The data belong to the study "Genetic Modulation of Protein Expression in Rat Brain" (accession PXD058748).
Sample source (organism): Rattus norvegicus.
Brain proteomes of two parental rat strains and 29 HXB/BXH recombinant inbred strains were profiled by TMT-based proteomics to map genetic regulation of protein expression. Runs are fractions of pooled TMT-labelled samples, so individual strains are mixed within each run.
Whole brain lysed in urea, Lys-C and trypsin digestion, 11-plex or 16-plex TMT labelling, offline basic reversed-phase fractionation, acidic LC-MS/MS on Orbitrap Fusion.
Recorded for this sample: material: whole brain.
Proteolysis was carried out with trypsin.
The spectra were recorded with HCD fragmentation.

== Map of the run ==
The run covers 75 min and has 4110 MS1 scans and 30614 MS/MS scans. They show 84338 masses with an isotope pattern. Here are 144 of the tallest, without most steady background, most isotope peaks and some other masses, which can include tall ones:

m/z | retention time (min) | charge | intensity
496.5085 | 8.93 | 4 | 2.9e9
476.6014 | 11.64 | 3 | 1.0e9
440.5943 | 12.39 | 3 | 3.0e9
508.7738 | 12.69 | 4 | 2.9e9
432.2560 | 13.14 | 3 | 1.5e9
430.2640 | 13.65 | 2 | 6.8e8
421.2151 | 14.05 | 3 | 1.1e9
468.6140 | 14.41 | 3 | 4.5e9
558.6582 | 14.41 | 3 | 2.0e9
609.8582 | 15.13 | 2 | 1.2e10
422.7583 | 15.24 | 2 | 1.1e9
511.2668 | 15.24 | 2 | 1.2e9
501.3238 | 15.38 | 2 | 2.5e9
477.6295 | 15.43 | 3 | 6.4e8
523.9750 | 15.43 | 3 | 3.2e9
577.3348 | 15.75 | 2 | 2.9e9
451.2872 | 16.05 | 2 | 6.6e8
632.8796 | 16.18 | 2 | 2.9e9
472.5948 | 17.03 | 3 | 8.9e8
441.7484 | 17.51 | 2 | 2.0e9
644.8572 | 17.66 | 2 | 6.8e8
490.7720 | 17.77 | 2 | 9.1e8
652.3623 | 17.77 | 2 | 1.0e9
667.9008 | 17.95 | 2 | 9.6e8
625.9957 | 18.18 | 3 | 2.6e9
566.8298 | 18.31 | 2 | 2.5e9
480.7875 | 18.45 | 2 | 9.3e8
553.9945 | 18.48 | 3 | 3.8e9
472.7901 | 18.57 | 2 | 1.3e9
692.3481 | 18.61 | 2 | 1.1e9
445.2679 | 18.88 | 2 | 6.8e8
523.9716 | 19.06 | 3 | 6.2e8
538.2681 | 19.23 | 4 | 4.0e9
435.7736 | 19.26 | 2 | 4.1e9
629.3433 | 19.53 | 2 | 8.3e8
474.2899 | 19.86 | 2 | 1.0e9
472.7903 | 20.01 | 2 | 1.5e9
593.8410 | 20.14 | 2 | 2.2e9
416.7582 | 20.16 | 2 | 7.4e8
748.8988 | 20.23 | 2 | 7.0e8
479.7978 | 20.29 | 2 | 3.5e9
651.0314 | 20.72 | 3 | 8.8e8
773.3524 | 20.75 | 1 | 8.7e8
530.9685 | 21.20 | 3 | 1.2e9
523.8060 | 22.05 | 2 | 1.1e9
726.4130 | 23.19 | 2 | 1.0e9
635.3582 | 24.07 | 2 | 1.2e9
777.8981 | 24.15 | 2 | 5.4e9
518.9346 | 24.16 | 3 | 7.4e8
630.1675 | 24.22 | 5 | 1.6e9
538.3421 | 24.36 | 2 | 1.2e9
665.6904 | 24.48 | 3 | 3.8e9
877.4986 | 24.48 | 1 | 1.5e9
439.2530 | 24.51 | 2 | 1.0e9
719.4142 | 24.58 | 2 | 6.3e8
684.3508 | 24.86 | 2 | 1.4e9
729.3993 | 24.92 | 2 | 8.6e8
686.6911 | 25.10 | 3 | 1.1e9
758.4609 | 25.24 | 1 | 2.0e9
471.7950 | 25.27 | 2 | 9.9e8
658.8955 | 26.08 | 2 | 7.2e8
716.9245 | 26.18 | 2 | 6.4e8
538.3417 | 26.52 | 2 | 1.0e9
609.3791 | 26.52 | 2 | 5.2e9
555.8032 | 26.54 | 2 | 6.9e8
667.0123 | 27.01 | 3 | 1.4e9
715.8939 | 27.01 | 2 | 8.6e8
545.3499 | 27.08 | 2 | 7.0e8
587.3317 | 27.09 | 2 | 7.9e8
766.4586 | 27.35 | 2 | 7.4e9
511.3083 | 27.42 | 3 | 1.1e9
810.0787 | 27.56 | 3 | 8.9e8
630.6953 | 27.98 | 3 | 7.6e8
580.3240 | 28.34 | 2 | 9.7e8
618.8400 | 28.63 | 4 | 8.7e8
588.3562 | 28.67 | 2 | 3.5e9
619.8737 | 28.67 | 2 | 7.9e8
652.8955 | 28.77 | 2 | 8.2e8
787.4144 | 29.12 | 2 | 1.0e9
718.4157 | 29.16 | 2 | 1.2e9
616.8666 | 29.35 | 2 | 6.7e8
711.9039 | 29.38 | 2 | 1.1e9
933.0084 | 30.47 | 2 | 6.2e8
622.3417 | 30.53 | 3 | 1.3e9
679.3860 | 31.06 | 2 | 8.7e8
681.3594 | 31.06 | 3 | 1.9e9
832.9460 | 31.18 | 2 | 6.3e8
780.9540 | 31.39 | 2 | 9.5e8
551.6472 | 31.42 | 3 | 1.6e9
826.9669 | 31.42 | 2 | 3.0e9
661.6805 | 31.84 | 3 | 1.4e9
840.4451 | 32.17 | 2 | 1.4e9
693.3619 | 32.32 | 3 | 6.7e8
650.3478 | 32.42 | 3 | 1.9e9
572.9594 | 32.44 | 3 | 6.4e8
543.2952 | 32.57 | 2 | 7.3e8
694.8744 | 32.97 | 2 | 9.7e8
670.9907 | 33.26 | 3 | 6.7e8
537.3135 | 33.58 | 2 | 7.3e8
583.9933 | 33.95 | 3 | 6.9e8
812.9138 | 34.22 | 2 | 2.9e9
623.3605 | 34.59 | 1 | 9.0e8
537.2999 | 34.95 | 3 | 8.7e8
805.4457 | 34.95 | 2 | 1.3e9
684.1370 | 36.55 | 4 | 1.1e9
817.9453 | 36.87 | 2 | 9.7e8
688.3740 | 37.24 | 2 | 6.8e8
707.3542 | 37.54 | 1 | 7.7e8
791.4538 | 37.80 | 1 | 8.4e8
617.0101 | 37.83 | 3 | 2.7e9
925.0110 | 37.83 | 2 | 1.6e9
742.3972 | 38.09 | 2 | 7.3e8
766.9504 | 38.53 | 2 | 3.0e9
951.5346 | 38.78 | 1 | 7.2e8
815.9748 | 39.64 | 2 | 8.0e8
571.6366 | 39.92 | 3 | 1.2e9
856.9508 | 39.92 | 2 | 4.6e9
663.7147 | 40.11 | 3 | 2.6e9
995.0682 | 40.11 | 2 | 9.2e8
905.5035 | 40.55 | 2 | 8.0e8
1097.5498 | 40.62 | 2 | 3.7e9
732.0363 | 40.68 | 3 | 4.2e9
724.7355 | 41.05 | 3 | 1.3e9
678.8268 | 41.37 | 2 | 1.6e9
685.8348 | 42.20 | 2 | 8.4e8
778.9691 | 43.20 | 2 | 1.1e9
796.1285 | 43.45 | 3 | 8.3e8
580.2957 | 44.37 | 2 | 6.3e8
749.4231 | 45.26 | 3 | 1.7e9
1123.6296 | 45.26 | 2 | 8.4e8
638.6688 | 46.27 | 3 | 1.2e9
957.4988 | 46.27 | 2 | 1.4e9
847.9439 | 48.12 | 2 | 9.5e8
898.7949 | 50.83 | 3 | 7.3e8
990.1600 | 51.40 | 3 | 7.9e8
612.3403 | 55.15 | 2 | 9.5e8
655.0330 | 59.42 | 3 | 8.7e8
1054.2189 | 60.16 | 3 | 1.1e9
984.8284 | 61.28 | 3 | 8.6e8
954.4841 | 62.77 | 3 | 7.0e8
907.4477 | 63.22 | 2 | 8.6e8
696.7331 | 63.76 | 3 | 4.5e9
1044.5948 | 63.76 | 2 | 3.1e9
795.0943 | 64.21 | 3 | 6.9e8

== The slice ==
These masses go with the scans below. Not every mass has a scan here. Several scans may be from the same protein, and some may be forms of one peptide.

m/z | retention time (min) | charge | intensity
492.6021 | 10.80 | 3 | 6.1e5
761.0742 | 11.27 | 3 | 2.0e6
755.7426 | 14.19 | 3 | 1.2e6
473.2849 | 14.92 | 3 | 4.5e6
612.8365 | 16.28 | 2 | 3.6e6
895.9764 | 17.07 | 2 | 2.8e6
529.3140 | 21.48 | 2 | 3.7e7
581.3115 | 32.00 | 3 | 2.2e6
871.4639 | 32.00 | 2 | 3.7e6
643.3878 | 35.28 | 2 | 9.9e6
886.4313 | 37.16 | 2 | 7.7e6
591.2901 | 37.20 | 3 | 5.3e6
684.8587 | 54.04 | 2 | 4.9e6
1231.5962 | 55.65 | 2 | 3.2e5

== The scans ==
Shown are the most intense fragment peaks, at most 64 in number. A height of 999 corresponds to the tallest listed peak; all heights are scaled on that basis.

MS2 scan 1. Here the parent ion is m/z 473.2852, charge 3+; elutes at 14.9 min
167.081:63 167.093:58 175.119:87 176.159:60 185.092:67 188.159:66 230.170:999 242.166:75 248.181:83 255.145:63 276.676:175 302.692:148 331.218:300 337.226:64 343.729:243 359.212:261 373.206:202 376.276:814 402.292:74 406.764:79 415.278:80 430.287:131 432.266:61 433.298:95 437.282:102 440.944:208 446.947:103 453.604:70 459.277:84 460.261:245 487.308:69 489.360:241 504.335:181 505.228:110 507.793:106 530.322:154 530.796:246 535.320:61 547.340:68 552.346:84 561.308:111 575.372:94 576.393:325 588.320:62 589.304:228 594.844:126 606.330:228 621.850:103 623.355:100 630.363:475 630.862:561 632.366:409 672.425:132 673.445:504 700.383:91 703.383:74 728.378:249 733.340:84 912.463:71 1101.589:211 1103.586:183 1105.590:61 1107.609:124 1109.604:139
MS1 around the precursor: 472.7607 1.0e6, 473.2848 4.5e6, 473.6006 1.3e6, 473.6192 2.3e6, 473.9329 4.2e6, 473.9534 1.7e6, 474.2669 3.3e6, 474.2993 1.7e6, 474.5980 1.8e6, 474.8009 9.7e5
Best match: [TMT6plex]-ETERPSIK[TMT6plex] (confident, 99%)
Source protein: Anillin, actin binding protein (Anln, A0A8I6AE50)
What each peak is: 230.170 -> whole tag, 376.276 -> y1, 673.445 -> y4, 576.393 -> y3, 331.218 -> a1, 359.212 -> b1, 728.378 -> b4-NH3, 460.261 -> b2, 489.360 -> y2, 589.304 -> b3, 373.206 -> b4^2, 530.322 -> y7^2, 561.308 -> a3, 415.278 -> y5^2, 406.764 -> y5-NH3^2, 912.463 -> b6-NH3, 337.226 -> y4^2, 432.266 -> a2

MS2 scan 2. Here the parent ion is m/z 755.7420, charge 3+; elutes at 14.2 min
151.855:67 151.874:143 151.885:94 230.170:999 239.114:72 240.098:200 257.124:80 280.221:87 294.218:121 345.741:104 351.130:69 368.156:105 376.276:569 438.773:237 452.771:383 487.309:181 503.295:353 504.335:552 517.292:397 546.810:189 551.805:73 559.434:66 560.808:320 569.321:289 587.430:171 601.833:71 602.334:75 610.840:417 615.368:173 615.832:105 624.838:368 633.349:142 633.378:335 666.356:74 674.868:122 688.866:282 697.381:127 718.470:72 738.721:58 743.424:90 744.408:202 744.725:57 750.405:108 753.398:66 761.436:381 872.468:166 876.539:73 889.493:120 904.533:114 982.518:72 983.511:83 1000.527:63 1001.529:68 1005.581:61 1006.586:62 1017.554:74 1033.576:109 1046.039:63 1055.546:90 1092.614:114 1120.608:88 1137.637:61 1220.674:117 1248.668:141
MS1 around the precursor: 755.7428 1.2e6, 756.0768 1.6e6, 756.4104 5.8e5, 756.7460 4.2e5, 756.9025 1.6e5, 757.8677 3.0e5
Best match: [TMT6plex]-K[TMT6plex]MGEESQQQQEQK[TMT6plex] (confident, 99%)
Source protein: Regulating synaptic membrane exocytosis protein 2 (Rims2, Q9JIS1)
What each peak is: 230.170 -> whole tag, 376.276 -> y1, 504.335 -> y2, 517.292 -> b5^2, 452.771 -> b4^2, 761.436 -> y4, 624.838 -> b7^2, 633.378 -> y3, 560.808 -> b6^2, 688.866 -> b8^2, 744.408 -> y4-NH3, 487.309 -> y2-NH3, 615.368 -> y3-H2O, 587.430 -> b1, 872.468 -> y5-NH3, 1248.668 -> b7, 294.218 -> b1^2, 889.493 -> y5, 1220.674 -> a7, 1092.614 -> a6, 904.533 -> b4, 1033.576 -> b5, 615.832 -> b7-H2O^2, 743.424 -> y4-H2O, 1120.608 -> b6, 257.124 -> internal QQ, 1017.554 -> y6, 876.539 -> a4, 551.805 -> b6-H2O^2, 718.470 -> b2, 1001.529 -> y6-NH3 M+1, 559.434 -> a1, 1000.527 -> y6-NH3, 1006.586 -> a5 M+1, 1005.581 -> a5

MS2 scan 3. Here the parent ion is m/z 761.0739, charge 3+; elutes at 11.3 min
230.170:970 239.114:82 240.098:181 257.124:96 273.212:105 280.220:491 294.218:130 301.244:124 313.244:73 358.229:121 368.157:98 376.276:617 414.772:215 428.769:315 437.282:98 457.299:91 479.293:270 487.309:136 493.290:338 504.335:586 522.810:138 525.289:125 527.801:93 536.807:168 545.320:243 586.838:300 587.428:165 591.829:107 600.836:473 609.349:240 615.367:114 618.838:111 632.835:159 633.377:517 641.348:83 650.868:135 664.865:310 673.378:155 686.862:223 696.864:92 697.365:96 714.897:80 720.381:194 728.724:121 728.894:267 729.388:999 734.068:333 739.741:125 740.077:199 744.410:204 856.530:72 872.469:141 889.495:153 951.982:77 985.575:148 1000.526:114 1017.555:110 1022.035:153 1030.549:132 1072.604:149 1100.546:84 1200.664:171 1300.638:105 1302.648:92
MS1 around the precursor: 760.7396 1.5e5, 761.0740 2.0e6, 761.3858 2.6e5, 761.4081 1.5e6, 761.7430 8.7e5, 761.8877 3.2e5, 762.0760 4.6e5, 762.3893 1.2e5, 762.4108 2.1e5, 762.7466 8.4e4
Against scan 2, the neutral mass is about 16.00 Da heavier. Recurring here: scan 2's b1, b1^2, y1, y2, y3, y5 and y6. Moved by the same mass, divided by the ion's charge: that scan's b5^2 to 525.289, b7^2 to 632.835, b8^2 to 696.864.
Best match: [TMT6plex]-K[TMT6plex]M[Oxidation]GEESQQQQEQK[TMT6plex] (confident, 99%)
Source protein: Regulating synaptic membrane exocytosis protein 2 (Rims2, Q9JIS1)
What each peak is: 230.170 -> whole tag, 376.276 -> y1, 504.335 -> y2, 633.377 -> y3, 744.410 -> y4-NH3, 740.077 -> p-CH4SO^3 M+1, 1200.664 -> b7-CH4SO, 587.428 -> b1, 632.835 -> b7^2, 889.495 -> y5, 1072.604 -> b6-CH4SO, 985.575 -> b5-CH4SO, 872.469 -> y5-NH3, 487.309 -> y2-NH3, 294.218 -> b1^2, 525.289 -> b5^2, 739.741 -> p-CH4SO^3, 1000.526 -> y6-NH3, 615.367 -> y3-H2O, 1017.555 -> y6, 697.365 -> b8^2 M+1, 696.864 -> b8^2, 856.530 -> b4-CH4SO

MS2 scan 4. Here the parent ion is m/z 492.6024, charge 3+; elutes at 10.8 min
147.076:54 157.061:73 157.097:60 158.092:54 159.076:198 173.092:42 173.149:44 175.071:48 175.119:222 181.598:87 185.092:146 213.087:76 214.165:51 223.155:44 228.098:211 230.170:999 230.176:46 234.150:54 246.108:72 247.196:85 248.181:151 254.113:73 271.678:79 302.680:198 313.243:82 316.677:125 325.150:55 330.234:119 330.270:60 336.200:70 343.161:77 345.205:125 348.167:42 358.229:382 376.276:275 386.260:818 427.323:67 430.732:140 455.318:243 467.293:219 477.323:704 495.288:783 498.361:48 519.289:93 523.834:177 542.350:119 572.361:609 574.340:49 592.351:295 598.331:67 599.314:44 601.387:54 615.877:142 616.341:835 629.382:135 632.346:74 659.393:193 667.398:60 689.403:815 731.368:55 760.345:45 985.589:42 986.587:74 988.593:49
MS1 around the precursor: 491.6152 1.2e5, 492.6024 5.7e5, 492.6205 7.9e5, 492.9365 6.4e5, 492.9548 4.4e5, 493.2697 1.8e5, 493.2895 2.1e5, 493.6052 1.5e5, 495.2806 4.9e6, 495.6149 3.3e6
Best match: [TMT6plex]-QHHLDPSSAVR (confident, 99%)
Source protein: Regulating synaptic membrane exocytosis protein 2 (Rims2, Q9JIS1)
What each peak is: 230.170 -> whole tag, 616.341 -> y6, 495.288 -> b2, 358.229 -> b1, 175.119 -> y1, 467.293 -> a2, 228.098 -> internal SSA-H2O, 430.732 -> b5^2, 316.677 -> b3^2, 330.234 -> a1, 519.289 -> y5, 343.161 -> internal PSSA, 632.346 -> b3, 246.108 -> internal SSA, 598.331 -> y6-H2O, 731.368 -> y7, 158.092 -> y1-NH3, 599.314 -> y6-NH3

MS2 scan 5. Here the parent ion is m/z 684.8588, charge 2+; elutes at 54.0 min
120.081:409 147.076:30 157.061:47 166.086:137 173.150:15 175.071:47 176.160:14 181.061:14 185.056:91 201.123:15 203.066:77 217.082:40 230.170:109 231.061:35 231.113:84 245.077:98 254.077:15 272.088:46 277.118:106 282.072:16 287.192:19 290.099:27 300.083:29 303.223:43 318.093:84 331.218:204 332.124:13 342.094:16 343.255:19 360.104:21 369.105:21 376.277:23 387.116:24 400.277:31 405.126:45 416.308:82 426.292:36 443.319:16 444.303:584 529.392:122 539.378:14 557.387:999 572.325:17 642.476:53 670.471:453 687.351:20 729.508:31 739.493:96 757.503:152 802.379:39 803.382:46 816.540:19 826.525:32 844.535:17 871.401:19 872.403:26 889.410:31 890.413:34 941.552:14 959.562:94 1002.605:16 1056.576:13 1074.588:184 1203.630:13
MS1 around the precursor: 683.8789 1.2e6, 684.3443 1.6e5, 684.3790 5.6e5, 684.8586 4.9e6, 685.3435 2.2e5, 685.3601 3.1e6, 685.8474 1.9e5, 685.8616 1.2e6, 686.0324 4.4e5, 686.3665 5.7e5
Best match: [TMT6plex]-TLLLSSDDEF (confident, 99%)
Source protein: Transmembrane protein 184B (Tmem184b, A0A0G2K0C2)
What each peak is: 557.387 -> b3, 444.303 -> b2, 670.471 -> b4, 120.081 -> F immonium, 331.218 -> b1, 1074.588 -> b8, 757.503 -> b5, 166.086 -> y1, 529.392 -> a3, 230.170 -> whole tag, 277.118 -> y2-H2O, 245.077 -> internal DE, 739.493 -> b5-H2O, 959.562 -> b7, 185.056 -> internal SD-H2O, 318.093 -> internal SDD, 416.308 -> a2, 203.066 -> internal SD, 642.476 -> a4, 175.071 -> internal SS, 157.061 -> internal SS-H2O, 272.088 -> internal SSD-H2O, 405.126 -> internal SSDD, 303.223 -> a1, 217.082 -> internal DE-CO, 426.292 -> b2-H2O, 231.061 -> internal DD, 826.525 -> b6-H2O, 729.508 -> a5, 147.076 -> internal SS-CO, 300.083 -> internal SDD-H2O, 290.099 -> internal SSD, 360.104 -> internal DDE, 816.540 -> a6, 844.535 -> b6, 342.094 -> internal DDE-H2O, 201.123 -> internal LS, 539.378 -> b3-H2O, 941.552 -> b7-H2O, 1056.576 -> b8-H2O, 1203.630 -> b9

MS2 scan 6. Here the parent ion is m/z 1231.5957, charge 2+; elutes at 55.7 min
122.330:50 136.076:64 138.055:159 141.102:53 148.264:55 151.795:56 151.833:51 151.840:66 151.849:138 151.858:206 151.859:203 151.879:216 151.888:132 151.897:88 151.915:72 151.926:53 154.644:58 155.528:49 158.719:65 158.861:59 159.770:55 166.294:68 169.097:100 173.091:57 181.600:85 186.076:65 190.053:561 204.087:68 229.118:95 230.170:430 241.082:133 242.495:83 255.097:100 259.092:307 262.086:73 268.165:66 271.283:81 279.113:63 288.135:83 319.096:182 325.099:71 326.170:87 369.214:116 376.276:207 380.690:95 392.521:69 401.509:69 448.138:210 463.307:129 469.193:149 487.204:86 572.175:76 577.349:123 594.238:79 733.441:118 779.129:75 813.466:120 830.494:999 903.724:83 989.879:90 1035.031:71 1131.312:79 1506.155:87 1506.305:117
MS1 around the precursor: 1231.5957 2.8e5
Best match: [Acetyl]-M[Oxidation]EELDC[Carbamidomethyl]EPAVTWIPGVNSK[TMT6plex] (fairly confident, 90%)
Source protein: Nuclear pore complex protein Nup85 (Nup85, Q4QQS8)
What each peak is: 830.494 -> y6, 190.053 -> b1, 230.170 -> whole tag, 448.138 -> b3, 376.276 -> y1, 319.096 -> b2, 463.307 -> y2, 577.349 -> y3, 813.466 -> y6-NH3, 733.441 -> y5, 369.214 -> internal PAVT, 255.097 -> b2-CH4SO, 487.204 -> internal EELD, 268.165 -> internal PAV

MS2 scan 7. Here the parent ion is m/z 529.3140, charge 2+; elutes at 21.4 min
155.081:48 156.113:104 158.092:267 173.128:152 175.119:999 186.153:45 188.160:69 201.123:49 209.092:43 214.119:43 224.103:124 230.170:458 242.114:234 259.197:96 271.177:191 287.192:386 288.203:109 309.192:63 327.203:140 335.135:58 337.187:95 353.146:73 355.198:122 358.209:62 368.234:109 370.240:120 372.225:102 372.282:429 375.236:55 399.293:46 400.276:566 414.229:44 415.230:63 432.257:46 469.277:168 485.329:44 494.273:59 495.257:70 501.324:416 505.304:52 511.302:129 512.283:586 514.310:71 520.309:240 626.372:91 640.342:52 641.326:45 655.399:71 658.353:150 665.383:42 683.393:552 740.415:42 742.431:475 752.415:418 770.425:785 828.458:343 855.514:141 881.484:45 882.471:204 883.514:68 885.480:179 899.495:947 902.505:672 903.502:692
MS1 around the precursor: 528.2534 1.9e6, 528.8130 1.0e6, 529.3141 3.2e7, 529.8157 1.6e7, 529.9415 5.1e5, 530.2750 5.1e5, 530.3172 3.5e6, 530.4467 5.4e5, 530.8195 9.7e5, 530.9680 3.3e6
Best match: [TMT6plex]-GIEPGSLR (confident, 98%)
Source protein: Ras GTPase-activating protein 1 (Rasa1, P50904)
What each peak is: 175.119 -> y1, 770.425 -> b6, 512.283 -> y5-NH3, 400.276 -> b2, 683.393 -> b5, 742.431 -> a6, 230.170 -> whole tag, 372.282 -> a2, 752.415 -> b6-H2O, 501.324 -> a3, 287.192 -> b1, 158.092 -> y1-NH3, 520.309 -> p-H2O^2, 242.114 -> internal PGS, 271.177 -> y2-NH3, 173.128 -> internal SL-CO, 658.353 -> y6, 855.514 -> a7, 224.103 -> internal PGS-H2O, 355.198 -> internal PGSL, 288.203 -> y2, 259.197 -> a1, 626.372 -> b4, 655.399 -> a5, 883.514 -> b7, 415.230 -> y4-NH3, 358.209 -> y3-NH3, 375.236 -> y3, 640.342 -> y6-H2O, 201.123 -> internal SL, 155.081 -> internal PG, 432.257 -> y4, 641.326 -> y6-NH3, 665.383 -> b5-H2O

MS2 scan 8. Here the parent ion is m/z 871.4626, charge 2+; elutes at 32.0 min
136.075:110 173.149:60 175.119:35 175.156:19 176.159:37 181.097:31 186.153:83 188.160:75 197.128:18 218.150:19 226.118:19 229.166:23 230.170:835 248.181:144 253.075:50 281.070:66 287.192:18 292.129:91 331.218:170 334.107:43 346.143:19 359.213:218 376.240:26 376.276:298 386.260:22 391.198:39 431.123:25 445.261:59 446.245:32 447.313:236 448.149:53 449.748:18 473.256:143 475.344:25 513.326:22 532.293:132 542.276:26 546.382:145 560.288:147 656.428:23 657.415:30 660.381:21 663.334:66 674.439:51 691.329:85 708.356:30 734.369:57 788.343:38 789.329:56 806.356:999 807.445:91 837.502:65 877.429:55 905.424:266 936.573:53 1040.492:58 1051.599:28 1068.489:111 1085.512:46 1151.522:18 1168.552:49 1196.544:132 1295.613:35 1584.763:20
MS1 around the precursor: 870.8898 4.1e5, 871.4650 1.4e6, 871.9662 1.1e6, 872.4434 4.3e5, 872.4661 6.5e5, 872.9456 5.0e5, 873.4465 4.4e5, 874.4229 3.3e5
Best match: [TMT6plex]-ENSMDVYQVAK[TMT6plex] (confident, 99%)
Source protein: Receptor-type tyrosine-protein phosphatase zeta (Ptprz1, Q62656)
What each peak is: 806.356 -> b5, 230.170 -> whole tag, 376.276 -> y1, 905.424 -> b6, 447.313 -> y2, 359.213 -> b1, 331.218 -> a1, 560.288 -> b3, 546.382 -> y3, 473.256 -> b2, 1196.544 -> b8, 532.293 -> a3, 1068.489 -> b7, 136.075 -> Y immonium, 292.129 -> internal YQ, 691.329 -> b4, 663.334 -> a4, 837.502 -> y5, 445.261 -> a2, 1040.492 -> a7, 789.329 -> b5-NH3, 877.429 -> a6, 936.573 -> y6, 448.149 -> internal NSMD, 674.439 -> y4, 1168.552 -> a8, 334.107 -> internal SMD, 391.198 -> internal VYQ, 788.343 -> b5-H2O, 1295.613 -> b9, 657.415 -> y4-NH3, 1051.599 -> y7, 542.276 -> b3-H2O, 656.428 -> y4-H2O, 346.143 -> internal MDV

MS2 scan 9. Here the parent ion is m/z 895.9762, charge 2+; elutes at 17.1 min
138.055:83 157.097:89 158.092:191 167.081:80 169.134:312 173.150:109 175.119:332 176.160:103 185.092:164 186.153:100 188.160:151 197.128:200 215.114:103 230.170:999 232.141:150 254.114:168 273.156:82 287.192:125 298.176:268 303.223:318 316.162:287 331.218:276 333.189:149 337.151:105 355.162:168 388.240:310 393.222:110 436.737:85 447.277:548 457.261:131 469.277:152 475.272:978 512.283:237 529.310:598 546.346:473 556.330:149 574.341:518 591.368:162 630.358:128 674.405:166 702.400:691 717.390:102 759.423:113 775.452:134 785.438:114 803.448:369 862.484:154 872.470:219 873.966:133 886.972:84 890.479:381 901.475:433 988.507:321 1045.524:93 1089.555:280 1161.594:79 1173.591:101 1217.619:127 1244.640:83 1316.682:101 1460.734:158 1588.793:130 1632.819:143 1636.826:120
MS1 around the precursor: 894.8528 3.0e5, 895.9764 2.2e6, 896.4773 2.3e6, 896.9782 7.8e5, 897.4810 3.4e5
Best match: [TMT6plex]-TGSVQTSPSSTPVTGR (confident, 99%)
Source protein: Regulating synaptic membrane exocytosis protein 2 (Rims2, Q9JIS1)
What each peak is: 230.170 -> whole tag, 475.272 -> b3, 702.400 -> b5, 529.310 -> y5, 447.277 -> a3, 574.341 -> b4, 546.346 -> a4, 901.475 -> y9, 890.479 -> b7, 803.448 -> b6, 175.119 -> y1, 988.507 -> y10, 303.223 -> a1, 169.134 -> internal PV-CO, 388.240 -> b2, 316.162 -> y3-NH3, 1089.555 -> y11, 331.218 -> b1, 298.176 -> internal TPV, 512.283 -> y5-NH3, 872.470 -> b7-H2O, 197.128 -> internal PV, 158.092 -> y1-NH3, 674.405 -> a5, 185.092 -> internal SP, 1460.734 -> y15, 862.484 -> a7, 232.141 -> y2, 333.189 -> y3, 556.330 -> b4-H2O, 775.452 -> a6, 457.261 -> b3-H2O, 630.358 -> y6, 1217.619 -> y12, 785.438 -> b6-H2O, 215.114 -> y2-NH3, 717.390 -> y7, 1316.682 -> y13, 157.097 -> internal SP-CO, 886.972 -> p-H2O^2, 1244.640 -> b11-H2O, 167.081 -> internal SP-H2O, 1161.594 -> b10

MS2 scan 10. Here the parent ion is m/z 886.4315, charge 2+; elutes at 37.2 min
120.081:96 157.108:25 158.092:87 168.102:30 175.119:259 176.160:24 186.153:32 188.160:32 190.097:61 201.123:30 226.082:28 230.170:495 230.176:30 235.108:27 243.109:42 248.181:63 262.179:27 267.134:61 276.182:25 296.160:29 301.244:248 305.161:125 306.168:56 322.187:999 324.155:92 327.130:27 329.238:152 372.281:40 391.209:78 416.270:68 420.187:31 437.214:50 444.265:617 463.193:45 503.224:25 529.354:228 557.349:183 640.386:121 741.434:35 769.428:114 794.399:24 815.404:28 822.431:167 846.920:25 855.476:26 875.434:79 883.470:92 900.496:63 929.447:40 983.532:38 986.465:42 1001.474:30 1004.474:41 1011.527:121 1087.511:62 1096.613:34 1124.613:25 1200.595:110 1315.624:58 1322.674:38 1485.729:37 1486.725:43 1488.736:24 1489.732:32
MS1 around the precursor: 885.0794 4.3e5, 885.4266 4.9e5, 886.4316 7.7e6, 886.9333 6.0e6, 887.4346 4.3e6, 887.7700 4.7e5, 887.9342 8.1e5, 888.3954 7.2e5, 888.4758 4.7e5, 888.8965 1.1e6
Best match: [TMT6plex]-VDIM[Oxidation]ENQIM[Oxidation]DFR (confident, 99%)
Source protein: Glutathione S-transferase Mu 5 (Gstm5, Q9Z1B2)
What each peak is: 322.187 -> y2, 444.265 -> b2, 230.170 -> whole tag, 175.119 -> y1, 301.244 -> a1, 529.354 -> a3, 557.349 -> b3, 329.238 -> b1, 305.161 -> y2-NH3, 1011.527 -> b7-CH4SO, 640.386 -> b4-CH4SO, 769.428 -> b5-CH4SO, 120.081 -> F immonium, 883.470 -> b6-CH4SO, 158.092 -> y1-NH3, 875.434 -> y7-CH4SO, 416.270 -> a2, 437.214 -> y3, 243.109 -> internal NQ, 1004.474 -> y8-CH4SO, 420.187 -> y3-NH3, 503.224 -> internal NQIM[Oxidation], 1124.613 -> b8-CH4SO, 157.108 -> y1-H2O

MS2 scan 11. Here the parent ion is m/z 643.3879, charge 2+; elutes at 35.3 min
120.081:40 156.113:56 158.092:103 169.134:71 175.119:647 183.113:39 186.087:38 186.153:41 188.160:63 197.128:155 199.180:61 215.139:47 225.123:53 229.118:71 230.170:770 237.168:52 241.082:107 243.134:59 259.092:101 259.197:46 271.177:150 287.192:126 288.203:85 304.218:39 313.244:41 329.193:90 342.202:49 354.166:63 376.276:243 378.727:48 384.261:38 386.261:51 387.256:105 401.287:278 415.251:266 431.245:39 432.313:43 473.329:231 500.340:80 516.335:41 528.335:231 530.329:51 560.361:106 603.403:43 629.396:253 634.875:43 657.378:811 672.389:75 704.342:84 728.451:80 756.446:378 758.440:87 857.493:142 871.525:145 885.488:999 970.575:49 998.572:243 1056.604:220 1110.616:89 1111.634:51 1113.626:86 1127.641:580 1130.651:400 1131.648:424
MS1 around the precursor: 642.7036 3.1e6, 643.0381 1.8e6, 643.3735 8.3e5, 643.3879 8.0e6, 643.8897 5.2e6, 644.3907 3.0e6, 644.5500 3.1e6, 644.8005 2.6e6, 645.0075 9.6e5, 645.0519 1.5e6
Best match: [TMT6plex]-GQLEVEIIR (confident, 99%)
Source protein: Regulating synaptic membrane exocytosis protein 2 (Rims2, Q9JIS1)
What each peak is: 885.488 -> b6, 657.378 -> b4, 230.170 -> whole tag, 175.119 -> y1, 756.446 -> b5, 401.287 -> y3, 415.251 -> b2, 629.396 -> y5, 998.572 -> b7, 528.335 -> b3, 271.177 -> y2-NH3, 871.525 -> y7, 857.493 -> a6, 287.192 -> b1, 387.256 -> a2, 158.092 -> y1-NH3, 758.440 -> y6, 288.203 -> y2, 728.451 -> a5, 500.340 -> a3, 229.118 -> internal EV, 243.134 -> internal LE, 225.123 -> internal LE-H2O, 530.329 -> y4, 970.575 -> a7, 342.202 -> internal LEV, 215.139 -> internal LE-CO, 259.197 -> a1, 634.875 -> p-NH3^2, 384.261 -> y3-NH3

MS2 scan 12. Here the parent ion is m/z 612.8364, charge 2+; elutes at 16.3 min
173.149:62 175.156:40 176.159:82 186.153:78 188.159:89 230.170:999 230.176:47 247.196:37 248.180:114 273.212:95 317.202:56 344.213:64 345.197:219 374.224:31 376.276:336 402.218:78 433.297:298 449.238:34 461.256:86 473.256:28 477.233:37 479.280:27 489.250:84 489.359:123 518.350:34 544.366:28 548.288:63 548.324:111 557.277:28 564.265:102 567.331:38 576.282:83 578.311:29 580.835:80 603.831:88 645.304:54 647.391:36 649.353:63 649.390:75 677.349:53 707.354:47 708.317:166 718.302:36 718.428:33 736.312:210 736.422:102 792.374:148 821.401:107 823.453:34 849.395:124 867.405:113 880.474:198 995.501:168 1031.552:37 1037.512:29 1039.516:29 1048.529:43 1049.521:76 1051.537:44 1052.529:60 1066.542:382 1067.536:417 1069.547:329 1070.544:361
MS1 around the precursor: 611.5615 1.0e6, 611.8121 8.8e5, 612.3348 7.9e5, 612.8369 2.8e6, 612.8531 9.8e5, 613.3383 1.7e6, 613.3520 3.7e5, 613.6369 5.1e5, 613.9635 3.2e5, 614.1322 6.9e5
Best match: [TMT6plex]-DGSSC[Carbamidomethyl]LK[TMT6plex] (confident, 99%)
Source protein: Kelch-like family member 5 (Klhl5, Q1EG90)
What each peak is: 230.170 -> whole tag, 376.276 -> y1, 345.197 -> b1, 736.312 -> b5, 880.474 -> y6, 708.317 -> a5, 849.395 -> b6, 489.359 -> y2, 821.401 -> a6, 736.422 -> y4, 603.831 -> p-H2O^2, 461.256 -> a3, 489.250 -> b3, 576.282 -> b4, 402.218 -> b2, 649.390 -> y3, 548.288 -> a4, 317.202 -> a1, 718.302 -> b5-H2O, 823.453 -> y5, 374.224 -> a2

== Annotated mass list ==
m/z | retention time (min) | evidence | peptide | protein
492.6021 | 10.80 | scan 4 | [TMT6plex]-QHHLDPSSAVR | Rims2
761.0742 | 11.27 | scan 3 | [TMT6plex]-K[TMT6plex]M[Oxidation]GEESQQQQEQK[TMT6plex] | Rims2
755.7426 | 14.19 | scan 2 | [TMT6plex]-K[TMT6plex]MGEESQQQQEQK[TMT6plex] | Rims2
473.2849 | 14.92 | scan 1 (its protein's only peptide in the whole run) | [TMT6plex]-ETERPSIK[TMT6plex] | Anln (rests on one peptide)
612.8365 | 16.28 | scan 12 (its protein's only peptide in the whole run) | [TMT6plex]-DGSSC[Carbamidomethyl]LK[TMT6plex] | Klhl5 (rests on one peptide)
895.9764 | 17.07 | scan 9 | [TMT6plex]-TGSVQTSPSSTPVTGR | Rims2
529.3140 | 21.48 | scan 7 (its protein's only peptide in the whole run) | [TMT6plex]-GIEPGSLR | Rasa1 (rests on one peptide)
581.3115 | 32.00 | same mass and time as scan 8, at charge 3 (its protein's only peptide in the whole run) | [TMT6plex]-ENSMDVYQVAK[TMT6plex] | Ptprz1 (rests on one peptide)
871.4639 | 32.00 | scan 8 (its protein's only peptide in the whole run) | [TMT6plex]-ENSMDVYQVAK[TMT6plex] | Ptprz1 (rests on one peptide)
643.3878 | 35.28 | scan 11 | [TMT6plex]-GQLEVEIIR | Rims2
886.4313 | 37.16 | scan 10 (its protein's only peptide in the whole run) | [TMT6plex]-VDIM[Oxidation]ENQIM[Oxidation]DFR | Gstm5 (rests on one peptide)
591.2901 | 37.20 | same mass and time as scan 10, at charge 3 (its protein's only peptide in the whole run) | [TMT6plex]-VDIM[Oxidation]ENQIM[Oxidation]DFR | Gstm5 (rests on one peptide)
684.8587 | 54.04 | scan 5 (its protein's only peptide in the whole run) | [TMT6plex]-TLLLSSDDEF | Tmem184b (rests on one peptide)
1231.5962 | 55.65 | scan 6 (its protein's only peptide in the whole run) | [Acetyl]-M[Oxidation]EELDC[Carbamidomethyl]EPAVTWIPGVNSK[TMT6plex] | Nup85 (rests on one peptide)

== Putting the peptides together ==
- Scans 2, 3, 4, 9 and 11: 4 peptides of Regulating synaptic membrane exocytosis protein 2 (Rims2, Q9JIS1). These scans cover residues 74-86, 457-467, 1100-1115 and 1414-1422 of its 1555 residues.